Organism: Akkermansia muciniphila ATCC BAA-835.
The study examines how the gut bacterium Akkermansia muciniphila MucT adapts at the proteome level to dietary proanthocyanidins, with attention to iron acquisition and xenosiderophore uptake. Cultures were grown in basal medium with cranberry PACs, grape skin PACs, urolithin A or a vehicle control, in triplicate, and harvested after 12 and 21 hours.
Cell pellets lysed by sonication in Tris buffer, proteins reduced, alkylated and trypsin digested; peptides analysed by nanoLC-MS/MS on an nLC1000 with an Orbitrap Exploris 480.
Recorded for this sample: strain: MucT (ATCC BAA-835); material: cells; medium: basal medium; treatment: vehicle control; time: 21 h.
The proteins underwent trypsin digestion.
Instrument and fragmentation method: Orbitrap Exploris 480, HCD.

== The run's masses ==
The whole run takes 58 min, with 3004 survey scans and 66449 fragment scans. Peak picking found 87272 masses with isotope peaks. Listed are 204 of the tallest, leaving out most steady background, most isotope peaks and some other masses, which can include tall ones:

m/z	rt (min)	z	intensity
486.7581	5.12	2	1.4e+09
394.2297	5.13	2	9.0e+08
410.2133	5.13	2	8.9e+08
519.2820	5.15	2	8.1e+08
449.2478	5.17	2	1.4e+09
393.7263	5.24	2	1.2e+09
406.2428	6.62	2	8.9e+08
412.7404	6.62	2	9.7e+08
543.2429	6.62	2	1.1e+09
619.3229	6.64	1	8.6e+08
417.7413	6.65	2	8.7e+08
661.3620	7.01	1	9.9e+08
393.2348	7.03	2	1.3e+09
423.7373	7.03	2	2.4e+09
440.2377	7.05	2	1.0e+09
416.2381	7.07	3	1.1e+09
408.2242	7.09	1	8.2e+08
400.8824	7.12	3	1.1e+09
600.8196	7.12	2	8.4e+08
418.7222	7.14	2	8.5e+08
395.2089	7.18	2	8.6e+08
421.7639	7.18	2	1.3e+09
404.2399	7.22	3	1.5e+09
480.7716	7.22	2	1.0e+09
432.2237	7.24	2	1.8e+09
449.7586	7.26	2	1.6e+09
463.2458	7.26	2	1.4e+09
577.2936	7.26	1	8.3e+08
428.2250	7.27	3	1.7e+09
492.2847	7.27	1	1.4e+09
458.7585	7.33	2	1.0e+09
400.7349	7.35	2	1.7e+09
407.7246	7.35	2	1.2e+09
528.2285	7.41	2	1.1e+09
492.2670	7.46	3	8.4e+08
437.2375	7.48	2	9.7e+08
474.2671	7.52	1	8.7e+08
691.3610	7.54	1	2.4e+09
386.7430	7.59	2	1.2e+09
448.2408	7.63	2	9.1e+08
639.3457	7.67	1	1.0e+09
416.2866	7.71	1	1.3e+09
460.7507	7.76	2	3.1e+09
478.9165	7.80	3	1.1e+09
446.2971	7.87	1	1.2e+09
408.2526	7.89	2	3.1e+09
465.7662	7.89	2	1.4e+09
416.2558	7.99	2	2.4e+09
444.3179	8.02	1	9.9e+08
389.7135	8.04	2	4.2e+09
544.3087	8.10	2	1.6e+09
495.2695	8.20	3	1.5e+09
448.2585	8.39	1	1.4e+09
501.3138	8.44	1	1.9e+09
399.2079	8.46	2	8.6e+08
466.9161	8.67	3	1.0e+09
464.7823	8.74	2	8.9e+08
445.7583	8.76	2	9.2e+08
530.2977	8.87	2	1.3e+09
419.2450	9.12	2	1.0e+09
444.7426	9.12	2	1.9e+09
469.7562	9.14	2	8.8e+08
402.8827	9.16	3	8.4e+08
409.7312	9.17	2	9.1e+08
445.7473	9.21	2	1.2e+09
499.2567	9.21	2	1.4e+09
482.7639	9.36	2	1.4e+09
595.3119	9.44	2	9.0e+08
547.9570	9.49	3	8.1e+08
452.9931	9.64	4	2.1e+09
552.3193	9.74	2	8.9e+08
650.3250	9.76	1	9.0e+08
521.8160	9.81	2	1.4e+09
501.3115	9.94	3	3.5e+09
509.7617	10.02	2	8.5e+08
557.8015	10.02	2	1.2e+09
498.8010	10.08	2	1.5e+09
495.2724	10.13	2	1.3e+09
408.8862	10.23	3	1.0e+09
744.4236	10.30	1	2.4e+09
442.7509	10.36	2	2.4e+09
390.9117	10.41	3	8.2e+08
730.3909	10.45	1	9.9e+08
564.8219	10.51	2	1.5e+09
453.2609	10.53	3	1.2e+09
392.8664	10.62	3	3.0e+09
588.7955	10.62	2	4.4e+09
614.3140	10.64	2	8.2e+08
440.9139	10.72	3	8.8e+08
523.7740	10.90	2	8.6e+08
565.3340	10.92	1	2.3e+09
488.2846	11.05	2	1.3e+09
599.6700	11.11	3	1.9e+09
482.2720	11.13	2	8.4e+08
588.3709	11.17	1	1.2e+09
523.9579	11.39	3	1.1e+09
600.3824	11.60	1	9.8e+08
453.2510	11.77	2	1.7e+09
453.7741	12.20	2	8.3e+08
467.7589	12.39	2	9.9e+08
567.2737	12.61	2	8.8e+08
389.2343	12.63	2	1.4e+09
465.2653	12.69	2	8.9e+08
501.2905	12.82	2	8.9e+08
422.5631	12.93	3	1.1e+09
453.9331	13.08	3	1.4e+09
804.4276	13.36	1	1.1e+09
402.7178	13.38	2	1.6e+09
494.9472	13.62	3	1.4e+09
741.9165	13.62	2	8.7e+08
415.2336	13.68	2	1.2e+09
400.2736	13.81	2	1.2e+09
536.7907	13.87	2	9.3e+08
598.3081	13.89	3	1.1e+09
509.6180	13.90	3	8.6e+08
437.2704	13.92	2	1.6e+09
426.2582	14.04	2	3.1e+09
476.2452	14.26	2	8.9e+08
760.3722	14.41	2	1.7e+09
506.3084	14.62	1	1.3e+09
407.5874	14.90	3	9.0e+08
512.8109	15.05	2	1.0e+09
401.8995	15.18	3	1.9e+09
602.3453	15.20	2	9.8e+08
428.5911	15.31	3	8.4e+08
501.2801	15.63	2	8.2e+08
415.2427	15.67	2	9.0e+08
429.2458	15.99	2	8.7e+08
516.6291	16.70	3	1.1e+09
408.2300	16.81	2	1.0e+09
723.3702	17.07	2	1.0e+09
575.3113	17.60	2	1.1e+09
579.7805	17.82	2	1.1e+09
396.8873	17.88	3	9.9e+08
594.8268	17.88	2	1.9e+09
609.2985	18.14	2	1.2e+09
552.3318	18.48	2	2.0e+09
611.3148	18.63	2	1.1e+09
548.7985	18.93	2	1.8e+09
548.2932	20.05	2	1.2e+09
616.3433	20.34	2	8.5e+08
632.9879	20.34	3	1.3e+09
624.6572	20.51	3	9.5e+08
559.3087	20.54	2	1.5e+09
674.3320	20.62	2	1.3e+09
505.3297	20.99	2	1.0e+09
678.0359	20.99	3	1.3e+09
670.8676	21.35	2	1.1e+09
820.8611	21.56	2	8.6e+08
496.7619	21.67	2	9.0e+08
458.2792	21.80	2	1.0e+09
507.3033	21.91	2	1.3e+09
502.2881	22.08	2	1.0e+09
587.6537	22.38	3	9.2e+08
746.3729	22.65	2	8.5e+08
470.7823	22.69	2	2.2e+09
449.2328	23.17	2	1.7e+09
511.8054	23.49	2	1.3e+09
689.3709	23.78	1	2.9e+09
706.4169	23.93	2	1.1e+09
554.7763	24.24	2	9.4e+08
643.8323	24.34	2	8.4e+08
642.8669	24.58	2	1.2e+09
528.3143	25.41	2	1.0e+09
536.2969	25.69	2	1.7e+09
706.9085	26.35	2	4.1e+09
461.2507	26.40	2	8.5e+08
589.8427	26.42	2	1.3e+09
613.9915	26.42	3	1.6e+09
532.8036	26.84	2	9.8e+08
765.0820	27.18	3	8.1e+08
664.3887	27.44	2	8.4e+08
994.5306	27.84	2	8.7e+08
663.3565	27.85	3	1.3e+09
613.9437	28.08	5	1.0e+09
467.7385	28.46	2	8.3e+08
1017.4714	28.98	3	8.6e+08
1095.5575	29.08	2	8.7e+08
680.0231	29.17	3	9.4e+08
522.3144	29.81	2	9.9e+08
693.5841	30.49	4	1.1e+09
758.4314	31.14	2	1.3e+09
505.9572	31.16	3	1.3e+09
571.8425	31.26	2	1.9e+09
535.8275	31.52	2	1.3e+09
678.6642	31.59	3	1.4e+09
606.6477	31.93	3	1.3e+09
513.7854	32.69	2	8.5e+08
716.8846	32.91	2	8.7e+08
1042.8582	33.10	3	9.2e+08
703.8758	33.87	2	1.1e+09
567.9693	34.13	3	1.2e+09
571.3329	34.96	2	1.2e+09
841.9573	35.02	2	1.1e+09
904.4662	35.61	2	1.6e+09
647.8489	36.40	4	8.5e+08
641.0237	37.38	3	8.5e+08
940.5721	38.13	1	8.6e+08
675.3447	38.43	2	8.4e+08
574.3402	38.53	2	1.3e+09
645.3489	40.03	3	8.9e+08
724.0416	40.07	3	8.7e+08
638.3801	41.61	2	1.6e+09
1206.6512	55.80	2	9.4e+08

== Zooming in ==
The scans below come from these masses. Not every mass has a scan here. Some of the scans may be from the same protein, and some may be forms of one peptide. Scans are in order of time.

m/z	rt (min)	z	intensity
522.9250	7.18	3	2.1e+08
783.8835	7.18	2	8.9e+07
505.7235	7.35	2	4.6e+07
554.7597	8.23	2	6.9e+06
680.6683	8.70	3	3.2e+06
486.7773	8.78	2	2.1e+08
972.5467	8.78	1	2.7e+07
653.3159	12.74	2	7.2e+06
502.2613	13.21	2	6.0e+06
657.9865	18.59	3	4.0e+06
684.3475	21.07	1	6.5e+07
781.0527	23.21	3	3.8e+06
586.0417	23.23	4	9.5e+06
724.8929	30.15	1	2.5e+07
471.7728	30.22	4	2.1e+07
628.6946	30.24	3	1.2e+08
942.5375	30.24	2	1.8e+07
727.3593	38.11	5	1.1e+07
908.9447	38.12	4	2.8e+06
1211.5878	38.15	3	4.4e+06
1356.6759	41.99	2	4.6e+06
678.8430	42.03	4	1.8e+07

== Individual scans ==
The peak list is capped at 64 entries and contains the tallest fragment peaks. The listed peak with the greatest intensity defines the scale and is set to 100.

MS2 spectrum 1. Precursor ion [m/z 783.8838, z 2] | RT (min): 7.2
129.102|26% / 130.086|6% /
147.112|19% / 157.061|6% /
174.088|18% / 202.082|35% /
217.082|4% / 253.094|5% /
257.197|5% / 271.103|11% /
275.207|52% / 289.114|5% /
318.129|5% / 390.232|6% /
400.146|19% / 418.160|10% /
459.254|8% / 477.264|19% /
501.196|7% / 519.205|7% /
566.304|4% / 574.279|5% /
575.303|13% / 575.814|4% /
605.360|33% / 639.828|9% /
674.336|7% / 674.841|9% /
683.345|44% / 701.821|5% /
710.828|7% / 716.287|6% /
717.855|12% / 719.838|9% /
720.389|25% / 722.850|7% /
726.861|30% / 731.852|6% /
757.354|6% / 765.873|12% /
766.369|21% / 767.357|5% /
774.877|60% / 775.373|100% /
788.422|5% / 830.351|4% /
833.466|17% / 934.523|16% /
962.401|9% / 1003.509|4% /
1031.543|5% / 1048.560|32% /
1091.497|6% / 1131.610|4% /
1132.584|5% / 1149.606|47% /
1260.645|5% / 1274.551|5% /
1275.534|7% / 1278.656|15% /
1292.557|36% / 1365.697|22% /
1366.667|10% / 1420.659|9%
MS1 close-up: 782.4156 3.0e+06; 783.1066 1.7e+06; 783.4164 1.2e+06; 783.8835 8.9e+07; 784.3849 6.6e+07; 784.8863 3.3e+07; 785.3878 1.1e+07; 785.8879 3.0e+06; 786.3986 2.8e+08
Peptide call: NSSETNTLDKSDKK
ID confidence: 0.99
Source protein: Tetratricopeptide repeat protein (Amuc_1443, B2UKZ2)
Explained peaks:
ion	m/z
y1 +K	147.112
y2 +K	275.207
y3 +D	390.232
y4 +S	477.264
y5 +K	605.360
y6 +D	720.389
y7 +L	833.466
y8 +T	934.523
y9 +N	1048.560
y10 +T	1149.606
y10++	575.303
y11 +E	1278.656
y11++	639.828
y12 +S	1365.697
y12++	683.345
y13++ +S	726.861
b2 +NS	202.082
b3 +S	289.114
b4 +E	418.160
b5 +T	519.205
b9	962.401
b12 +KSD	1292.557
b13 +K	1420.659
b13++	710.828
y1-H2O	129.102
y1-NH3	130.086
y2-H2O	257.197
y4-H2O	459.254
y9-NH3	1031.543
y10-H2O	1131.610
y10-NH3	1132.584
y10-H2O++	566.304
y11-H2O	1260.645
y12-H2O++	674.336
y12-NH3++	674.841
y13-H2O++	717.855
b3-H2O	271.103
b4-H2O	400.146
b5-H2O	501.196
b7-H2O	716.287
b8-NH3	830.351
b12-H2O	1274.551
b12-NH3	1275.534
b13-H2O++	701.821
a2	174.088
parent-H2O++	774.877
parent-NH3++	775.373
SE internal	217.082
SET internal	318.129

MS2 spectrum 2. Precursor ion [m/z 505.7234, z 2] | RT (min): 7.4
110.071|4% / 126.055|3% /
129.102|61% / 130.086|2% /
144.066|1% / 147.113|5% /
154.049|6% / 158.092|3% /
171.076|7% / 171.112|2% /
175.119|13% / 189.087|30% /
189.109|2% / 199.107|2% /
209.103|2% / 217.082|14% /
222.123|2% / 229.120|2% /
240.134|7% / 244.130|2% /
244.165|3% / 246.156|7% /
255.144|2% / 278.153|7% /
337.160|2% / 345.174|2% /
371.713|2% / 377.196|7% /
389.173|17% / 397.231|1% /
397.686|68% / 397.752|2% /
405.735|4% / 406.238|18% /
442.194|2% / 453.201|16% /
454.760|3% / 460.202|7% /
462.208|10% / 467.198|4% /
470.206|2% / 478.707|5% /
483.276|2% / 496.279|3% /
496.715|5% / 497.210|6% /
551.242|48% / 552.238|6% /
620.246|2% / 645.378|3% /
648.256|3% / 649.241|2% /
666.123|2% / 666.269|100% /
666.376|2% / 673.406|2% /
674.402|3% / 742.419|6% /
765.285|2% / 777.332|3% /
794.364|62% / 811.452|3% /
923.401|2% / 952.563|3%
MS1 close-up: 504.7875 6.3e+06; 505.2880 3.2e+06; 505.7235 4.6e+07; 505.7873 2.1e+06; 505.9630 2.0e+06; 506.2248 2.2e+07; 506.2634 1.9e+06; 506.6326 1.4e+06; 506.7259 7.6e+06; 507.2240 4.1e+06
Peptide call: SEKDC(+71.04)MAR
ID confidence: 0.90
Source protein: Tetratricopeptide repeat protein (Amuc_1443, B2UKZ2)
Explained peaks:
ion	m/z
y1 +R	175.119
y2 +A	246.156
y3 +M	377.196
y4 +C(+71.04)	551.242
y5 +D	666.269
y6 +K	794.364
y6++	397.686
y7 +E	923.401
y7++	462.208
b2 +SE	217.082
b3 +K	345.174
b4 +D	460.202
b6 +C(+71.04)M	765.285
y1-NH3	158.092
y5-H2O	648.256
y5-NH3	649.241
y6-NH3	777.332
y6-NH3++	389.173
y7-H2O++	453.201
b4-H2O	442.194
a2	189.087
parent-H2O++	496.715
parent-NH3++	497.210
KD internal	244.130

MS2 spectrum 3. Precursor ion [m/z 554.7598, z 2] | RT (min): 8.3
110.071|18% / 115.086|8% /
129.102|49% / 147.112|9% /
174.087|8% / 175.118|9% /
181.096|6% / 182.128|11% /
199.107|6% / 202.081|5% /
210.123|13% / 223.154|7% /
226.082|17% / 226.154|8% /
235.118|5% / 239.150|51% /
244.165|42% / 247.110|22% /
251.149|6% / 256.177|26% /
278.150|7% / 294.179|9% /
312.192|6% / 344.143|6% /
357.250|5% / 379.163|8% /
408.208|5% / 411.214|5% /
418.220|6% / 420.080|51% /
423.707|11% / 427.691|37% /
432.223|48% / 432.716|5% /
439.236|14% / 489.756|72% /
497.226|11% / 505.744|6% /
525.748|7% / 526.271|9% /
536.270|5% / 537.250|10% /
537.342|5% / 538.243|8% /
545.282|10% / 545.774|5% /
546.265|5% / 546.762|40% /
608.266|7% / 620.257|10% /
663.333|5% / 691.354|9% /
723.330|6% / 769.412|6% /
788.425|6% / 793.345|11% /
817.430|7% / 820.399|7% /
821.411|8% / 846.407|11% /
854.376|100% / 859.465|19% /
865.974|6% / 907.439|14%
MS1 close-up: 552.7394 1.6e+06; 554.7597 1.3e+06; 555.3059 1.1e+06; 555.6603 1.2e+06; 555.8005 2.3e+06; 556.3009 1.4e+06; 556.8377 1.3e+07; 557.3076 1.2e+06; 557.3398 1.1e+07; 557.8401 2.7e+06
Relative to scan 1, the neutral mass is about 458.25 Da lighter. Recurring here: that scan's b2 and y1. Moved by the same mass: scan 1's y10 to 691.354 (y6 here), y11 to 820.399 (y7 here), y12 to 907.439 (y8 here).
Peptide call: NSSETNTLDK
ID confidence: 0.90
Source protein: Tetratricopeptide repeat protein (Amuc_1443, B2UKZ2)
Explained peaks:
ion	m/z
y1 +K	147.112
y6	691.354
y7 +E	820.399
y8 +S	907.439
b2 +NS	202.081
y1-H2O	129.102
a2	174.087

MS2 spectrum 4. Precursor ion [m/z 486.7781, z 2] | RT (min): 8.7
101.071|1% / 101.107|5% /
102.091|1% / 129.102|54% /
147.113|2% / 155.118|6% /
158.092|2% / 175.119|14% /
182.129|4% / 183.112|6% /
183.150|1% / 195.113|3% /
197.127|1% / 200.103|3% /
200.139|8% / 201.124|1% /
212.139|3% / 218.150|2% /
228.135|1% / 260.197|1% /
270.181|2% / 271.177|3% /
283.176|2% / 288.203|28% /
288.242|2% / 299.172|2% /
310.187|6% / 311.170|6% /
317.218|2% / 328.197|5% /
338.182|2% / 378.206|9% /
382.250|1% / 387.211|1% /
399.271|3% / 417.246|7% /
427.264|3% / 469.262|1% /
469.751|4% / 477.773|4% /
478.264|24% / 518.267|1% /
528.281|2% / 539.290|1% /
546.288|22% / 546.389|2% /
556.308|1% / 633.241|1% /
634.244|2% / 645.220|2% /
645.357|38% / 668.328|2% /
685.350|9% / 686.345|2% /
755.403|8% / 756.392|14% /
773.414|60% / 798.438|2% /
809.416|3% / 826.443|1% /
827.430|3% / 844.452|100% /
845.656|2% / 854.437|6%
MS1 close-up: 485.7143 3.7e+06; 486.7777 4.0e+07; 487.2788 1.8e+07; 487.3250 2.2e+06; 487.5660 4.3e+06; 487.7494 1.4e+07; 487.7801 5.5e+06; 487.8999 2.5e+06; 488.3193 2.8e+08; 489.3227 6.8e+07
Peptide call: KAQVEEIR
ID confidence: 0.99
Source protein: Tetratricopeptide repeat protein (Amuc_1443, B2UKZ2)
Explained peaks:
ion	m/z
y1 +R	175.119
y2 +I	288.203
y3 +E	417.246
y4 +E	546.288
y5 +V	645.357
y6 +Q	773.414
y6++	387.211
y7 +A	844.452
b2 +KA	200.139
b3 +Q	328.197
b4 +V	427.264
b5 +E	556.308
b6 +E	685.350
b7 +I	798.438
y1-NH3	158.092
y2-NH3	271.177
y4-H2O	528.281
y6-H2O	755.403
y6-NH3	756.392
y6-H2O++	378.206
y7-H2O	826.443
y7-NH3	827.430
b2-H2O	182.129
b2-NH3	183.112
b3-H2O	310.187
b3-NH3	311.170
b6-NH3	668.328
a1	101.107
a4	399.271
parent-H2O++	477.773
parent-NH3++	478.264
AQ internal	200.103
QV internal	228.135
AQV internal	299.172
imm. Q	101.071

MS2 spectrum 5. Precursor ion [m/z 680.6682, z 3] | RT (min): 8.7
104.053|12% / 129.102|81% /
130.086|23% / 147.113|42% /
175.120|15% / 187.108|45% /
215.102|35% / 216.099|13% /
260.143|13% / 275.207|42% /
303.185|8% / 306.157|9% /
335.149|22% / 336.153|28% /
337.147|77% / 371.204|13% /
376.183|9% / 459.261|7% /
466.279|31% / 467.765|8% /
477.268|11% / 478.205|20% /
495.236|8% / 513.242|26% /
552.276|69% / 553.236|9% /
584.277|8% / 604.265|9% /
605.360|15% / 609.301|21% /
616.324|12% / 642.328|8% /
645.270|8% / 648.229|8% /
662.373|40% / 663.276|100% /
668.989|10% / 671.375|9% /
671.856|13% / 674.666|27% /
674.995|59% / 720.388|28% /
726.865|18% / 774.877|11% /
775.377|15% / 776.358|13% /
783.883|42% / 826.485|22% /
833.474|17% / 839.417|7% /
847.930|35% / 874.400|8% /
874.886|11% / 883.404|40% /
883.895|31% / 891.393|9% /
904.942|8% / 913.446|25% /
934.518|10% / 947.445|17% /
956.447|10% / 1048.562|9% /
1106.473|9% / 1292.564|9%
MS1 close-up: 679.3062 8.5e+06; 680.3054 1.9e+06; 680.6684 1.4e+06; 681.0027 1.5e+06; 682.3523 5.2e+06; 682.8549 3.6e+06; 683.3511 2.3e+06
Compared with scan 1, this peptide measures about 473.23 Da heavier. Recurring here: scan 1's y2, y4, y5, y6, y7, y8, y9 and y13++. Moved by the same mass, divided by the ion's charge: that scan's b4 to 891.393 (b8 here), b13++ to 947.445 (b17++ here).
Peptide call: DVMKNSSETNTLDKSDKK
ID confidence: 0.99
Source protein: Tetratricopeptide repeat protein (Amuc_1443, B2UKZ2)
Explained peaks:
ion	m/z
y1 +K	147.113
y2 +K	275.207
y4 +SD	477.268
y5 +K	605.360
y5++	303.185
y6 +D	720.388
y7 +L	833.474
y8 +T	934.518
y8++	467.765
y9 +N	1048.562
y13++	726.865
y14++ +N	783.883
y15++ +K	847.930
y16++ +M	913.446
y16+++	609.301
y17+++ +V	642.328
b2 +DV	215.102
b8	891.393
b10 +TN	1106.473
b11++ +T	604.265
b16++	883.404
b17++ +K	947.445
y1-H2O	129.102
y1-NH3	130.086
y14-H2O++	774.877
y14-NH3++	775.377
y15-NH3++	839.417
y16-NH3++	904.942
b16-H2O++	874.400
b16-NH3++	874.886
a2	187.108
parent-H2O+++	674.666
parent-NH3+++	674.995
TN internal	216.099
MK internal	260.143
imm. M	104.053

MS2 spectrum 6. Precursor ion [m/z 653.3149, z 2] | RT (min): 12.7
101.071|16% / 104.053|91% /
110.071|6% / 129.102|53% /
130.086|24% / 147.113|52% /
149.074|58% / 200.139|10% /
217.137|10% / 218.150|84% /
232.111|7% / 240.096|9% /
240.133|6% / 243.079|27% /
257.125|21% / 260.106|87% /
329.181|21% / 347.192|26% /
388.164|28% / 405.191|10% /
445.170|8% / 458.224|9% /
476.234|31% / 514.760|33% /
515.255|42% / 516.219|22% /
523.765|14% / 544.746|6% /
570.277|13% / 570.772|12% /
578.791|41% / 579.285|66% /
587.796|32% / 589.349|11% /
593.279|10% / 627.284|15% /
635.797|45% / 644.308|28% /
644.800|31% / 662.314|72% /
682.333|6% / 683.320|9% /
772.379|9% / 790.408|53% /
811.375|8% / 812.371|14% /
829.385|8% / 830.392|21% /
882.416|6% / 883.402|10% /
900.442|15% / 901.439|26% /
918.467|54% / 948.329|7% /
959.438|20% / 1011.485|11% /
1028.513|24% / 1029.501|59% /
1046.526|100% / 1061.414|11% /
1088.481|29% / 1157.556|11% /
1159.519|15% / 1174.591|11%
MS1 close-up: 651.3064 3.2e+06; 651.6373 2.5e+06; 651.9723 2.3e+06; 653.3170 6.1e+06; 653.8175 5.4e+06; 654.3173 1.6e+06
Peptide call: MQQQKWEEAK
ID confidence: 0.99
Source protein: Tetratricopeptide repeat protein (Amuc_1443, B2UKZ2)
Explained peaks:
ion	m/z
y1 +K	147.113
y2 +A	218.150
y3 +E	347.192
y4 +E	476.234
y5 +W	662.314
y6 +K	790.408
y7 +Q	918.467
y8 +Q	1046.526
y8++	523.765
y9 +Q	1174.591
y9++	587.796
b2 +MQ	260.106
b3 +Q	388.164
b4 +Q	516.219
b6 +KW	830.392
b7 +E	959.438
b8 +E	1088.481
b8++	544.746
b9 +A	1159.519
y1-H2O	129.102
y1-NH3	130.086
y2-H2O	200.139
y3-H2O	329.181
y4-H2O	458.224
y7-NH3	901.439
y8-H2O	1028.513
y8-NH3	1029.501
y8-H2O++	514.760
y8-NH3++	515.255
y9-NH3	1157.556
y9-H2O++	578.791
y9-NH3++	579.285
b2-NH3	243.079
a2	232.111
parent-NH3++	644.800
QQ internal	257.125
WEE internal	445.170
imm. Q	101.071
imm. M	104.053

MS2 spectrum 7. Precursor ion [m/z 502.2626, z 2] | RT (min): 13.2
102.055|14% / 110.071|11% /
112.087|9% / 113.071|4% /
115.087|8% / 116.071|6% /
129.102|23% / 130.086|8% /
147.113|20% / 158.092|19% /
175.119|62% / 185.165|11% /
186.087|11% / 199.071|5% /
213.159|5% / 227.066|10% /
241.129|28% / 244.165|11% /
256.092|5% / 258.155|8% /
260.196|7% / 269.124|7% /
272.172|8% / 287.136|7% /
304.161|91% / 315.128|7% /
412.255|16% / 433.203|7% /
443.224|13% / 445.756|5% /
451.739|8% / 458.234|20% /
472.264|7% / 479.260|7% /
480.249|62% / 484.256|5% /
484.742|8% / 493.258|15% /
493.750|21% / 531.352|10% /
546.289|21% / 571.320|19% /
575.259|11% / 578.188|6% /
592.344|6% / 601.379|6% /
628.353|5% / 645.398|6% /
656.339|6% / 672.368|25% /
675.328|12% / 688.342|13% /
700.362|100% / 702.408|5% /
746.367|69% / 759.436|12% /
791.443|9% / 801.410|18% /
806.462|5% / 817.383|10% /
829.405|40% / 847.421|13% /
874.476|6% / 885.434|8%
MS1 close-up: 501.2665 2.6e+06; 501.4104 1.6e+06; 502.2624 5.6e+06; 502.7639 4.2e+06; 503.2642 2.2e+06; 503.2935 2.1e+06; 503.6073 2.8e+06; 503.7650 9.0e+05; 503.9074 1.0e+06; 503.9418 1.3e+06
Peptide call: TRAELEER
ID confidence: 0.99
Source protein: Tetratricopeptide repeat protein (Amuc_1443, B2UKZ2)
Explained peaks:
ion	m/z
y1 +R	175.119
y2 +E	304.161
y3 +E	433.203
y4 +L	546.289
y5 +E	675.328
y6 +A	746.367
y7++ +R	451.739
b2 +TR	258.155
b4 +AE	458.234
b5 +L	571.320
b6 +E	700.362
b7 +E	829.405
y1-NH3	158.092
y2-NH3	287.136
y7-NH3	885.434
y7-NH3++	443.224
b2-NH3	241.129
a6	672.368
a7	801.410
parent-H2O++	493.258
parent-NH3++	493.750
imm. E	102.055
imm. R-NH3	112.087

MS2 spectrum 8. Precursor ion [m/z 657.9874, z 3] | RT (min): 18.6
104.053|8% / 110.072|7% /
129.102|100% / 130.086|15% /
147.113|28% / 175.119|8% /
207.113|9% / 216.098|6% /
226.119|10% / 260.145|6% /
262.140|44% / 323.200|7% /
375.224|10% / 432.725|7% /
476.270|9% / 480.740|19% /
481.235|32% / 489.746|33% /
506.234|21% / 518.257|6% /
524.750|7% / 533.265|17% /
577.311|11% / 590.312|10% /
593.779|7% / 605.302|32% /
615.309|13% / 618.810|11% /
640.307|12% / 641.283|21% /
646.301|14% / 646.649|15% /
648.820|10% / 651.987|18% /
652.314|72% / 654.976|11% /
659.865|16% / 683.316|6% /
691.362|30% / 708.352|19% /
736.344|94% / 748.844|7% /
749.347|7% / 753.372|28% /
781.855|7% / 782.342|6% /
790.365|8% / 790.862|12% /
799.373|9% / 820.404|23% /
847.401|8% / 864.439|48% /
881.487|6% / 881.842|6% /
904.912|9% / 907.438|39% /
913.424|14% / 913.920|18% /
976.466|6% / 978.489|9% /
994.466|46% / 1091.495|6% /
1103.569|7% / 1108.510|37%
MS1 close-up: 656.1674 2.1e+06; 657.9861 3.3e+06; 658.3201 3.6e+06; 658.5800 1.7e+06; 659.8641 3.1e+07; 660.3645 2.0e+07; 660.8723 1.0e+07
Against scan 3, the neutral mass is about 863.44 Da heavier. Shared peaks include scan 3's y1, y6, y7 and y8.
Peptide call: SFRDVMKNSSETNTLDK
ID confidence: 0.99
Source protein: Tetratricopeptide repeat protein (Amuc_1443, B2UKZ2)
Explained peaks:
ion	m/z
y1 +K	147.113
y2 +D	262.140
y3 +L	375.224
y4 +T	476.270
y5 +N	590.312
y6 +T	691.362
y7 +E	820.404
y8 +S	907.438
y9 +S	994.466
y10 +N	1108.510
y11++ +K	618.810
b4	506.234
b5 +V	605.302
b6 +M	736.344
b7 +K	864.439
b7++	432.725
b8 +N	978.489
b8++	489.746
b9++ +S	533.265
b13++	748.844
b14++ +T	799.373
b16++ +LD	913.424
y1-H2O	129.102
y1-NH3	130.086
y9-H2O	976.466
y10-NH3	1091.495
b8-H2O++	480.740
b8-NH3++	481.235
b9-NH3++	524.750
b12-NH3++	683.316
b14-H2O++	790.365
b14-NH3++	790.862
b16-NH3++	904.912
a2	207.113
a5	577.311
a6	708.352
parent-H2O+++	651.987
parent-NH3+++	652.314
TN internal	216.098
MK internal	260.145
imm. M	104.053
b13++ iso1	749.347
b16++ iso1	913.920

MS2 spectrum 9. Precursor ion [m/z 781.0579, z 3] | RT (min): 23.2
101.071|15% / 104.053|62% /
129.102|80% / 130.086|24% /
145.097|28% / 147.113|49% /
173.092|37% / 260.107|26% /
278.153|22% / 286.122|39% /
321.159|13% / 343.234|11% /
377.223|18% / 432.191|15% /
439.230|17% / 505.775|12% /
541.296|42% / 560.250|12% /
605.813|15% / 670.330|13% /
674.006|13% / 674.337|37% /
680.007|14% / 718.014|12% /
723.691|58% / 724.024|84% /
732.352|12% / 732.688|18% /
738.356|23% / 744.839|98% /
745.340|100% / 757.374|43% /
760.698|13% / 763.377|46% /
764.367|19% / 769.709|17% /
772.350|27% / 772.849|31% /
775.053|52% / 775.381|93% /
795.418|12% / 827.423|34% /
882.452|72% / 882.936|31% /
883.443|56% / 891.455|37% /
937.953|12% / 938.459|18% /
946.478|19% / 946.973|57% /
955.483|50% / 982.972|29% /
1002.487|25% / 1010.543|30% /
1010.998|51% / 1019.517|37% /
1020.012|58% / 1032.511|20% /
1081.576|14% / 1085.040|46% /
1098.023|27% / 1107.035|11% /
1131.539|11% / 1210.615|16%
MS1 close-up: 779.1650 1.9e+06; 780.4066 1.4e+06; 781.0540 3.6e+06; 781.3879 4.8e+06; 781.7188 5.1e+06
Peptide call: ATMQQQKWEEAKSFRDVMK
ID confidence: 0.90
Source protein: Tetratricopeptide repeat protein (Amuc_1443, B2UKZ2)
Explained peaks:
ion	m/z
y1 +K	147.113
y2 +M	278.153
y3 +V	377.223
y6 +FRD	795.418
y7 +S	882.452
y8 +K	1010.543
y8++	505.775
y9 +A	1081.576
y9++	541.296
y10 +E	1210.615
y10++	605.813
y11++ +E	670.330
y12++ +W	763.377
y13++ +K	827.423
y14++ +Q	891.455
y15++ +Q	955.483
y16++ +Q	1019.517
y16+++	680.007
y17++ +M	1085.040
y17+++	723.691
y18+++ +T	757.374
b2 +AT	173.092
b4 +MQ	432.191
b5 +Q	560.250
b8 +QKW	1002.487
b9 +E	1131.539
b16++	982.972
b17++ +V	1032.511
b18++ +M	1098.023
y1-H2O	129.102
y1-NH3	130.086
y14-NH3++	882.936
y15-H2O++	946.478
y15-NH3++	946.973
y16-NH3++	1010.998
b3-H2O	286.122
a2	145.097
parent-H2O+++	775.053
parent-NH3+++	775.381
MQ internal	260.107
imm. Q	101.071
imm. M	104.053
y17+++ iso1	724.024
y14-NH3++ iso1	883.443
y16++ iso1	1020.012

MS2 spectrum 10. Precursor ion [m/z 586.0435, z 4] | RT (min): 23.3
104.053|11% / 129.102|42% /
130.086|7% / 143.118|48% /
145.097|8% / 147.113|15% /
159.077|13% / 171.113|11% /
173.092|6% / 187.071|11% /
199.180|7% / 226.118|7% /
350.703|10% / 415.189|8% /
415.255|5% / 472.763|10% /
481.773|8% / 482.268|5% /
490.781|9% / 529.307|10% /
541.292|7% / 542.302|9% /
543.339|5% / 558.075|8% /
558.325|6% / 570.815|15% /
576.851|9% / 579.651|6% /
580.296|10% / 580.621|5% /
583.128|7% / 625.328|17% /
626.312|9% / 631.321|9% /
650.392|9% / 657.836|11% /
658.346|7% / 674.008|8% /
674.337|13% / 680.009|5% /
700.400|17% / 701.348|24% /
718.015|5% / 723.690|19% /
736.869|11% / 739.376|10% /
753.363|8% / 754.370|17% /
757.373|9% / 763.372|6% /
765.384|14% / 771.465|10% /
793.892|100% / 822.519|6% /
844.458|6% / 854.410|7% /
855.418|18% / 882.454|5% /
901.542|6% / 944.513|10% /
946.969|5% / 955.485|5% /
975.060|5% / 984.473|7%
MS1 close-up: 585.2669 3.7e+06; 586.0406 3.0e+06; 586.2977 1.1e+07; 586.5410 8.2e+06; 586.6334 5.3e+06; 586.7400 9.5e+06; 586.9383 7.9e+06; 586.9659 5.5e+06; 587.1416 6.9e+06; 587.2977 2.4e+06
The same neutral mass as scan 9, at another charge and at about the same time. The peaks in common include scan 9's y1, y7, y9++, y12++, y15++, y16+++, y17+++ and y18+++.
Peptide call: ATMQQQKWEEAKSFRDVMK
ID confidence: 0.90
Source protein: Tetratricopeptide repeat protein (Amuc_1443, B2UKZ2)
Explained peaks:
ion	m/z
y1 +K	147.113
y7	882.454
y9++ +AK	541.292
y12++ +WEE	763.372
y15++ +QQK	955.485
y16+++ +Q	680.009
y17+++ +M	723.690
y18+++ +T	757.373
b2 +AT	173.092
y1-H2O	129.102
y1-NH3	130.086
y5-NH3	631.321
y12-H2O++	754.370
y15-NH3++	946.969
b8-H2O	984.473
a2	145.097
imm. M	104.053

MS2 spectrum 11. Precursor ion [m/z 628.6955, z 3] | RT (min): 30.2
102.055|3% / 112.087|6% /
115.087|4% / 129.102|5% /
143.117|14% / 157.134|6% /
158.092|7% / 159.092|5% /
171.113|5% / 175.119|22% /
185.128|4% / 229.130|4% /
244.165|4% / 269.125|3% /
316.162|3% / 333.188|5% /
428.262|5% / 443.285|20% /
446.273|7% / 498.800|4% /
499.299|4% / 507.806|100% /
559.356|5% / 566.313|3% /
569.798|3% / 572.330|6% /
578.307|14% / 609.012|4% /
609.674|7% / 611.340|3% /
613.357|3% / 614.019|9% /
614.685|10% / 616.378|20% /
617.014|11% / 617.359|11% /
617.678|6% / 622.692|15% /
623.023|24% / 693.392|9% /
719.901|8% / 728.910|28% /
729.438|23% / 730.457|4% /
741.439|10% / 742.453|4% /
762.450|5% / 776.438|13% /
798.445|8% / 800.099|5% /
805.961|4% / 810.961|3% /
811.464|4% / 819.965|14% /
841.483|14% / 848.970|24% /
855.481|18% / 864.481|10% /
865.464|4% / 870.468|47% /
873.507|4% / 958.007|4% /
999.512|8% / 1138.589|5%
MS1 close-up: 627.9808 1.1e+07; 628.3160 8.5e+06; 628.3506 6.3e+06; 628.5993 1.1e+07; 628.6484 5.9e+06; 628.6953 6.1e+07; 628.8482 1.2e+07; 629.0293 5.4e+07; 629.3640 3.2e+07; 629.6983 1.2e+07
Peptide call: GLTRAELEERLGLLSAR
ID confidence: 0.99
Source protein: Tetratricopeptide repeat protein (Amuc_1443, B2UKZ2)
Explained peaks:
ion	m/z
y1 +R	175.119
y3 +SA	333.188
y4 +L	446.273
y5 +L	559.356
y6 +G	616.378
y8++ +RL	443.285
y9++ +E	507.806
y10++ +E	572.330
y12++ +EL	693.392
y13++ +A	728.910
b2 +GL	171.113
b4 +TR	428.262
b5 +A	499.299
b8 +ELE	870.468
b9 +E	999.512
b10++ +R	578.307
b13++ +LGL	719.901
b15++ +LS	819.965
b16++ +A	855.481
y1-NH3	158.092
y2-NH3	229.130
y3-NH3	316.162
y9-H2O++	498.800
y14-NH3++	798.445
y15-NH3++	848.970
b10-NH3	1138.589
b10-NH3++	569.798
b15-H2O++	810.961
a2	143.117
a3	244.165
parent-H2O+++	622.692
parent-NH3+++	623.023
imm. E	102.055
imm. R-NH3	112.087
b15-H2O++ iso1	811.464

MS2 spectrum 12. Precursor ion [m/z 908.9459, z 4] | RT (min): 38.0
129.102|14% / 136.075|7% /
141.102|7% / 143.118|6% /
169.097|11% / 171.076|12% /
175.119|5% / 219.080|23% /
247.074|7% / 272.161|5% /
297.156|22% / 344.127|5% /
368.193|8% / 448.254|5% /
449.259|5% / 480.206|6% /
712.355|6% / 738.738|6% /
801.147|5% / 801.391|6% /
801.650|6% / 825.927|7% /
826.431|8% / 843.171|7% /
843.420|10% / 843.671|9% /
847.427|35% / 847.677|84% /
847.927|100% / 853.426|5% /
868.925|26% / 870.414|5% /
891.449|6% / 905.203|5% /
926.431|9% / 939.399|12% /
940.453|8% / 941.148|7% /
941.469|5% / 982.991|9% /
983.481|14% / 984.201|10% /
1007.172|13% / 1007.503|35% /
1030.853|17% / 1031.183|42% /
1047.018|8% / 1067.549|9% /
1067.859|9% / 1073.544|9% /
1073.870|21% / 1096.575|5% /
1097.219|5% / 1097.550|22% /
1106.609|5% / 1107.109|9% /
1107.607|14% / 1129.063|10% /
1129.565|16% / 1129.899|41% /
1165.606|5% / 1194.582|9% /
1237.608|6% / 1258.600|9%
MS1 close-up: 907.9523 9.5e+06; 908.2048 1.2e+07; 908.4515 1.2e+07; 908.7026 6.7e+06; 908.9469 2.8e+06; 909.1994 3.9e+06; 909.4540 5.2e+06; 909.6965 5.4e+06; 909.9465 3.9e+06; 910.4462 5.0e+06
Peptide call: DMPAQAAEVYHDLVKLDPTDSVAVKSEKDCMAR
ID confidence: 0.99
Source protein: Tetratricopeptide repeat protein (Amuc_1443, B2UKZ2)
Explained peaks:
ion	m/z
y1 +R	175.119
y4 +CMA	480.206
y8	939.399
y11 +AVK	1237.608
y13++ +SV	712.355
y16++ +PTD	868.925
y17++ +D	926.431
y18++ +L	982.991
y19++ +K	1047.018
y20++ +V	1096.575
y26+++	983.481
y27+++ +A	1007.172
y28+++ +A	1030.853
y29+++ +Q	1073.544
y30+++ +A	1097.219
y31+++ +P	1129.565
y31++++	847.427
b2 +DM	247.074
b3 +P	344.127
b16++	891.449
b17-NH3++	940.453
a2	219.080
PAQ internal	297.156
PAQA internal	368.193
imm. Y	136.075
y31++++ iso1	847.677
y31++++ iso2	847.927
y27+++ iso1	1007.503
y28+++ iso1	1031.183
y29+++ iso1	1073.870
y31+++ iso1	1129.899

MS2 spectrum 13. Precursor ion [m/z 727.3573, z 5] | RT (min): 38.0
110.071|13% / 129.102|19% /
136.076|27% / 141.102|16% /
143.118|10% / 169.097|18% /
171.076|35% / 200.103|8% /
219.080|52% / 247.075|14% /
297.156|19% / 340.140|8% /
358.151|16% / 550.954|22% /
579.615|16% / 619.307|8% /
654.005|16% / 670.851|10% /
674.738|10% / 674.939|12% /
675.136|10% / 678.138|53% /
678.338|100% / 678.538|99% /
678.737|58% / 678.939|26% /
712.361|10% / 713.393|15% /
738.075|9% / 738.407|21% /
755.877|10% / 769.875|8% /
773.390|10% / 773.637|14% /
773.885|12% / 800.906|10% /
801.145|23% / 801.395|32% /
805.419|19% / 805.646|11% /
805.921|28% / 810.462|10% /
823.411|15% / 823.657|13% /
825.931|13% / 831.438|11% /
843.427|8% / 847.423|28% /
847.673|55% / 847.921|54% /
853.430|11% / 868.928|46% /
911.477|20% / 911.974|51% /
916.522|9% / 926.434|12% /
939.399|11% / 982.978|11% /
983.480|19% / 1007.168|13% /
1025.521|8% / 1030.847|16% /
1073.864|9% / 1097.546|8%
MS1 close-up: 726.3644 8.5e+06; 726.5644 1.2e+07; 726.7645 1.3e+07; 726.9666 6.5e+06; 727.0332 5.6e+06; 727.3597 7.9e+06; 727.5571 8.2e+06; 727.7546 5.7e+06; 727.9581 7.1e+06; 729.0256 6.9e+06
Same neutral mass as scan 12, at another charge and at about the same time. The peaks in common include that scan's y8, y13++, y16++, y17++, y18++, y26+++, y27+++ and y28+++.
Peptide call: DMPAQAAEVYHDLVKLDPTDSVAVKSEKDCMAR
ID confidence: 0.90
Source protein: Tetratricopeptide repeat protein (Amuc_1443, B2UKZ2)
Explained peaks:
ion	m/z
y8	939.399
y11++ +AVK	619.307
y13++ +SV	712.361
y14++ +D	769.875
y16++ +PT	868.928
y16+++	579.615
y17++ +D	926.434
y18++ +L	982.978
y26+++	983.480
y27+++ +A	1007.168
y28+++ +A	1030.847
y31^5 +PAQ	678.138
b2 +DM	247.075
a2	219.080
PAQ internal	297.156
imm. H	110.071
imm. Y	136.076
y31^5 iso1	678.338
y31^5 iso2	678.538
y31^5 iso3	678.737

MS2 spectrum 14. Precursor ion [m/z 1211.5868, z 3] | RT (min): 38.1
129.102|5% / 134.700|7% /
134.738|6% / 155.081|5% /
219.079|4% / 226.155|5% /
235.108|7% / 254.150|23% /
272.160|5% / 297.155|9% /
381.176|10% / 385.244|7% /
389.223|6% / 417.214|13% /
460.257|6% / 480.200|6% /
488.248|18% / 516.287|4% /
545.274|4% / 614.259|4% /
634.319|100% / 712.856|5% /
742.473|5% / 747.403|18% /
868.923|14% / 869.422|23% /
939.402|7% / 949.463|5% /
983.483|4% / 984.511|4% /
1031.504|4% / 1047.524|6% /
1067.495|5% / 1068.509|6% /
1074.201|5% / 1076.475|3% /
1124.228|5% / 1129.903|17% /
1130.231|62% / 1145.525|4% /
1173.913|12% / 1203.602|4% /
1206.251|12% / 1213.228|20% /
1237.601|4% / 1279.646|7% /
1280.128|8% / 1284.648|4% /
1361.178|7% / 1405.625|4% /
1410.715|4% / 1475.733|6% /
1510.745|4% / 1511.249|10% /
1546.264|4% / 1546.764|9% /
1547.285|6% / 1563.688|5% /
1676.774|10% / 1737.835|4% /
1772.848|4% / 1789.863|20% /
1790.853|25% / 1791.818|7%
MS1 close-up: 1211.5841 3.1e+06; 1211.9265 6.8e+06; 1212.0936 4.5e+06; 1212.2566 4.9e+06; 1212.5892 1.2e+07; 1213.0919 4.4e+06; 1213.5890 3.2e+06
Same neutral mass as scan 12, in a different charge state and at about the same time. Shared peaks include scan 12's y4, y8, y11 and y16++.
Peptide call: DMPAQAAEVYHDLVKLDPTDSVAVKSEKDCMAR
ID confidence: 0.60
Source protein: Tetratricopeptide repeat protein (Amuc_1443, B2UKZ2), if the peptide is right
Explained peaks:
ion	m/z
y4	480.200
y8	939.402
y9 +K	1067.495
y11 +AV	1237.601
y16++	868.923
b6	614.259
b10	1076.475
b28-H2O++	1510.745
b28-NH3++	1511.249
a2	219.079
y16++ iso1	869.422

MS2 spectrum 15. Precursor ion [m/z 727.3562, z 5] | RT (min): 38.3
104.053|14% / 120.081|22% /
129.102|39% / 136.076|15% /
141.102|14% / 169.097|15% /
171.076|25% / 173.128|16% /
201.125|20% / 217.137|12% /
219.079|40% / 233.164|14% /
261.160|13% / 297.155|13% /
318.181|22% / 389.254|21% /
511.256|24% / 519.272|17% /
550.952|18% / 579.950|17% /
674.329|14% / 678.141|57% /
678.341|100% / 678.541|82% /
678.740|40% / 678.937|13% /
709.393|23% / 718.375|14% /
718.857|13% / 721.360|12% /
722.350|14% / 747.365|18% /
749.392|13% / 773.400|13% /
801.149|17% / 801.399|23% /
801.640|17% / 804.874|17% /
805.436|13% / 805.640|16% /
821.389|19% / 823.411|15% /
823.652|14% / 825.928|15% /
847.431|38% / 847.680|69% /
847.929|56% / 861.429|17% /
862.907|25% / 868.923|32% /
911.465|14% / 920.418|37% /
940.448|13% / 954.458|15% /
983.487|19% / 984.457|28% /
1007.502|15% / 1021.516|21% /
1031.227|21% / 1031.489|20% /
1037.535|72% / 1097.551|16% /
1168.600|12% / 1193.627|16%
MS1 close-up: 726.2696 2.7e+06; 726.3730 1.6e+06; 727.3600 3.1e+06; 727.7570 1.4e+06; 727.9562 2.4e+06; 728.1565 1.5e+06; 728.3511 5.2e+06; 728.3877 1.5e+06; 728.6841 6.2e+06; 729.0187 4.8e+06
The same precursor as scan 13 and at about the same time. Recurring here: scan 13's y16++, y26+++ and y31^5.
Peptide call: DMPAQAAEVYHDLVKLDPTDSVAVKSEKDCMAR
ID confidence: 0.60
Source protein: Tetratricopeptide repeat protein (Amuc_1443, B2UKZ2), if the peptide is right
Explained peaks:
ion	m/z
y16++	868.923
y26+++	983.487
y31^5	678.141
b17-NH3++	940.448
a2	219.079
imm. M	104.053
imm. Y	136.076
y31^5 iso1	678.341
y31^5 iso2	678.541
y31^5 iso3	678.740

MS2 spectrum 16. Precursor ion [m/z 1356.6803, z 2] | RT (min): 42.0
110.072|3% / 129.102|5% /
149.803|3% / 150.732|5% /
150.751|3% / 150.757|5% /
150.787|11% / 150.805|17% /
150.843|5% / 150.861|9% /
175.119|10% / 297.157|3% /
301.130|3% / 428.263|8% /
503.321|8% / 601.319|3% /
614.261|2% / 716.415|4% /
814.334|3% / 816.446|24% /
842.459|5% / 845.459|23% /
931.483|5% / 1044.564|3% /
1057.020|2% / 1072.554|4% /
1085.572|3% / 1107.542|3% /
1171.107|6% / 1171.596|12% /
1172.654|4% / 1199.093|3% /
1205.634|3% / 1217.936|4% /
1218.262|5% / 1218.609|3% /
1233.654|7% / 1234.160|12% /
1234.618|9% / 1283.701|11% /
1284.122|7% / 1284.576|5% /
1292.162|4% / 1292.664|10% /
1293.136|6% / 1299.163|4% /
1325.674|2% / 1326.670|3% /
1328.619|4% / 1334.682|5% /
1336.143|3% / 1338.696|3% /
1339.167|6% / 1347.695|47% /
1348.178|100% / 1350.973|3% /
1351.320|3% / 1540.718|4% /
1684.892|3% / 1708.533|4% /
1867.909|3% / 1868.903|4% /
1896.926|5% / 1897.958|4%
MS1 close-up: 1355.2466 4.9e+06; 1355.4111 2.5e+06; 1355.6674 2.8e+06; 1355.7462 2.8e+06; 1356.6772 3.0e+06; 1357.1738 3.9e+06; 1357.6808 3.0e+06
Peptide call: DMPAQAAEVYHDLVKLDPTDSVAVK
ID confidence: 0.90
Source protein: Tetratricopeptide repeat protein (Amuc_1443, B2UKZ2)
Explained peaks:
ion	m/z
y5	503.321
y8 +PTD	816.446
y9 +D	931.483
y10 +L	1044.564
y11 +K	1172.654
y20++	1085.572
y23++ +PAQ	1233.654
y24++ +M	1299.163
b6	614.261
b8 +AE	814.334
b14	1540.718
b17 +KLD	1896.926
y1-H2O	129.102
y6-NH3	601.319
parent-H2O++	1347.695
parent-NH3++	1348.178
PAQ internal	297.157
YH internal	301.130
imm. H	110.072
y23++ iso1	1234.160

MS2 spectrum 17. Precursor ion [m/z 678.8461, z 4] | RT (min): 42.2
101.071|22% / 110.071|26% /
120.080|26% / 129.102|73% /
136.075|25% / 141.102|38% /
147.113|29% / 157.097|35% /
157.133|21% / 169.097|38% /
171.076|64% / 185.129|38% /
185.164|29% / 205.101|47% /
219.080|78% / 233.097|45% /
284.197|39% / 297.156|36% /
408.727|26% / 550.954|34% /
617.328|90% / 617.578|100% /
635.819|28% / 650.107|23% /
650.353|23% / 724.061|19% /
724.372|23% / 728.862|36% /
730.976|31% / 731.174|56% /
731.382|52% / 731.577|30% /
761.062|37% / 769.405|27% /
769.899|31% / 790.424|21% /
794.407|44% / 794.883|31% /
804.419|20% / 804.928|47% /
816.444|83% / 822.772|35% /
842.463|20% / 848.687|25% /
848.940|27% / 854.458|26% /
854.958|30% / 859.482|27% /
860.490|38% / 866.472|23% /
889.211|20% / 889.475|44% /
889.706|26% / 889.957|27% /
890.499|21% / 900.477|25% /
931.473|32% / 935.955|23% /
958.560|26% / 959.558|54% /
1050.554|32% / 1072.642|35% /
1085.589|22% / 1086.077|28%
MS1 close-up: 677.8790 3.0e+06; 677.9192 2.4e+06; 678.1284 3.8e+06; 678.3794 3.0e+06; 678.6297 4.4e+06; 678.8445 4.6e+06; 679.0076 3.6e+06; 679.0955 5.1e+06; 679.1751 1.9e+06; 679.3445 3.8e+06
Same neutral mass as scan 16, at another charge and at about the same time. Shared peaks include scan 16's y8, y9 and y20++.
Peptide call: DMPAQAAEVYHDLVKLDPTDSVAVK
ID confidence: 0.90
Source protein: Tetratricopeptide repeat protein (Amuc_1443, B2UKZ2)
Explained peaks:
ion	m/z
y1 +K	147.113
y8	816.444
y8++	408.727
y9 +D	931.473
y16++	900.477
y20++	1085.589
y20+++	724.061
y22+++ +AQ	790.424
y23+++ +P	822.772
y23++++	617.328
y1-H2O	129.102
a2	219.080
imm. Q	101.071
imm. H	110.071
imm. Y	136.075
y23++++ iso1	617.578

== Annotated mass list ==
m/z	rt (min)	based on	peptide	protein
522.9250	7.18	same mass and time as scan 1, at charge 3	NSSETNTLDKSDKK	Tetratricopeptide repeat protein (B2UKZ2)
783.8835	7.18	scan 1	NSSETNTLDKSDKK	Tetratricopeptide repeat protein (B2UKZ2)
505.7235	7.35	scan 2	SEKDC(+71.04)MAR	Tetratricopeptide repeat protein (B2UKZ2)
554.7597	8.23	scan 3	NSSETNTLDK	Tetratricopeptide repeat protein (B2UKZ2)
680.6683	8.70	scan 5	DVMKNSSETNTLDKSDKK	Tetratricopeptide repeat protein (B2UKZ2)
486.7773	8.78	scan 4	KAQVEEIR	Tetratricopeptide repeat protein (B2UKZ2)
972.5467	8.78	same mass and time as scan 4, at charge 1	KAQVEEIR	Tetratricopeptide repeat protein (B2UKZ2)
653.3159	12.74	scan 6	MQQQKWEEAK	Tetratricopeptide repeat protein (B2UKZ2)
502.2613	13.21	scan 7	TRAELEER	Tetratricopeptide repeat protein (B2UKZ2)
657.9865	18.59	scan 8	SFRDVMKNSSETNTLDK	Tetratricopeptide repeat protein (B2UKZ2)
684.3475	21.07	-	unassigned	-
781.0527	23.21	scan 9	ATMQQQKWEEAKSFRDVMK	Tetratricopeptide repeat protein (B2UKZ2)
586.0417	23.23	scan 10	ATMQQQKWEEAKSFRDVMK	Tetratricopeptide repeat protein (B2UKZ2)
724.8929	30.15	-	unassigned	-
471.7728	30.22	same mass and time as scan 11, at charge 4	GLTRAELEERLGLLSAR	Tetratricopeptide repeat protein (B2UKZ2)
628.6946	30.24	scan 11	GLTRAELEERLGLLSAR	Tetratricopeptide repeat protein (B2UKZ2)
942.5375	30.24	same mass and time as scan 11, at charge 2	GLTRAELEERLGLLSAR	Tetratricopeptide repeat protein (B2UKZ2)
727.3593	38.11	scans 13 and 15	DMPAQAAEVYHDLVKLDPTDSVAVKSEKDCMAR	Tetratricopeptide repeat protein (B2UKZ2)
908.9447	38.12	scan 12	DMPAQAAEVYHDLVKLDPTDSVAVKSEKDCMAR	Tetratricopeptide repeat protein (B2UKZ2)
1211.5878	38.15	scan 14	DMPAQAAEVYHDLVKLDPTDSVAVKSEKDCMAR (uncertain)	Tetratricopeptide repeat protein (B2UKZ2), if the peptide is right
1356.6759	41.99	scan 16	DMPAQAAEVYHDLVKLDPTDSVAVK	Tetratricopeptide repeat protein (B2UKZ2)
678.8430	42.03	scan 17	DMPAQAAEVYHDLVKLDPTDSVAVK	Tetratricopeptide repeat protein (B2UKZ2)

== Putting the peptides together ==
- Scans 1, 2, 3, 4, 5, 6, 7, 8, 9, 10, 11, 12, 13, 16 and 17: 12 peptides of Tetratricopeptide repeat protein (Amuc_1443, B2UKZ2). These scans cover residues 154-236 and 293-300 of its 460 residues. Scans 14 and 15 may belong here too.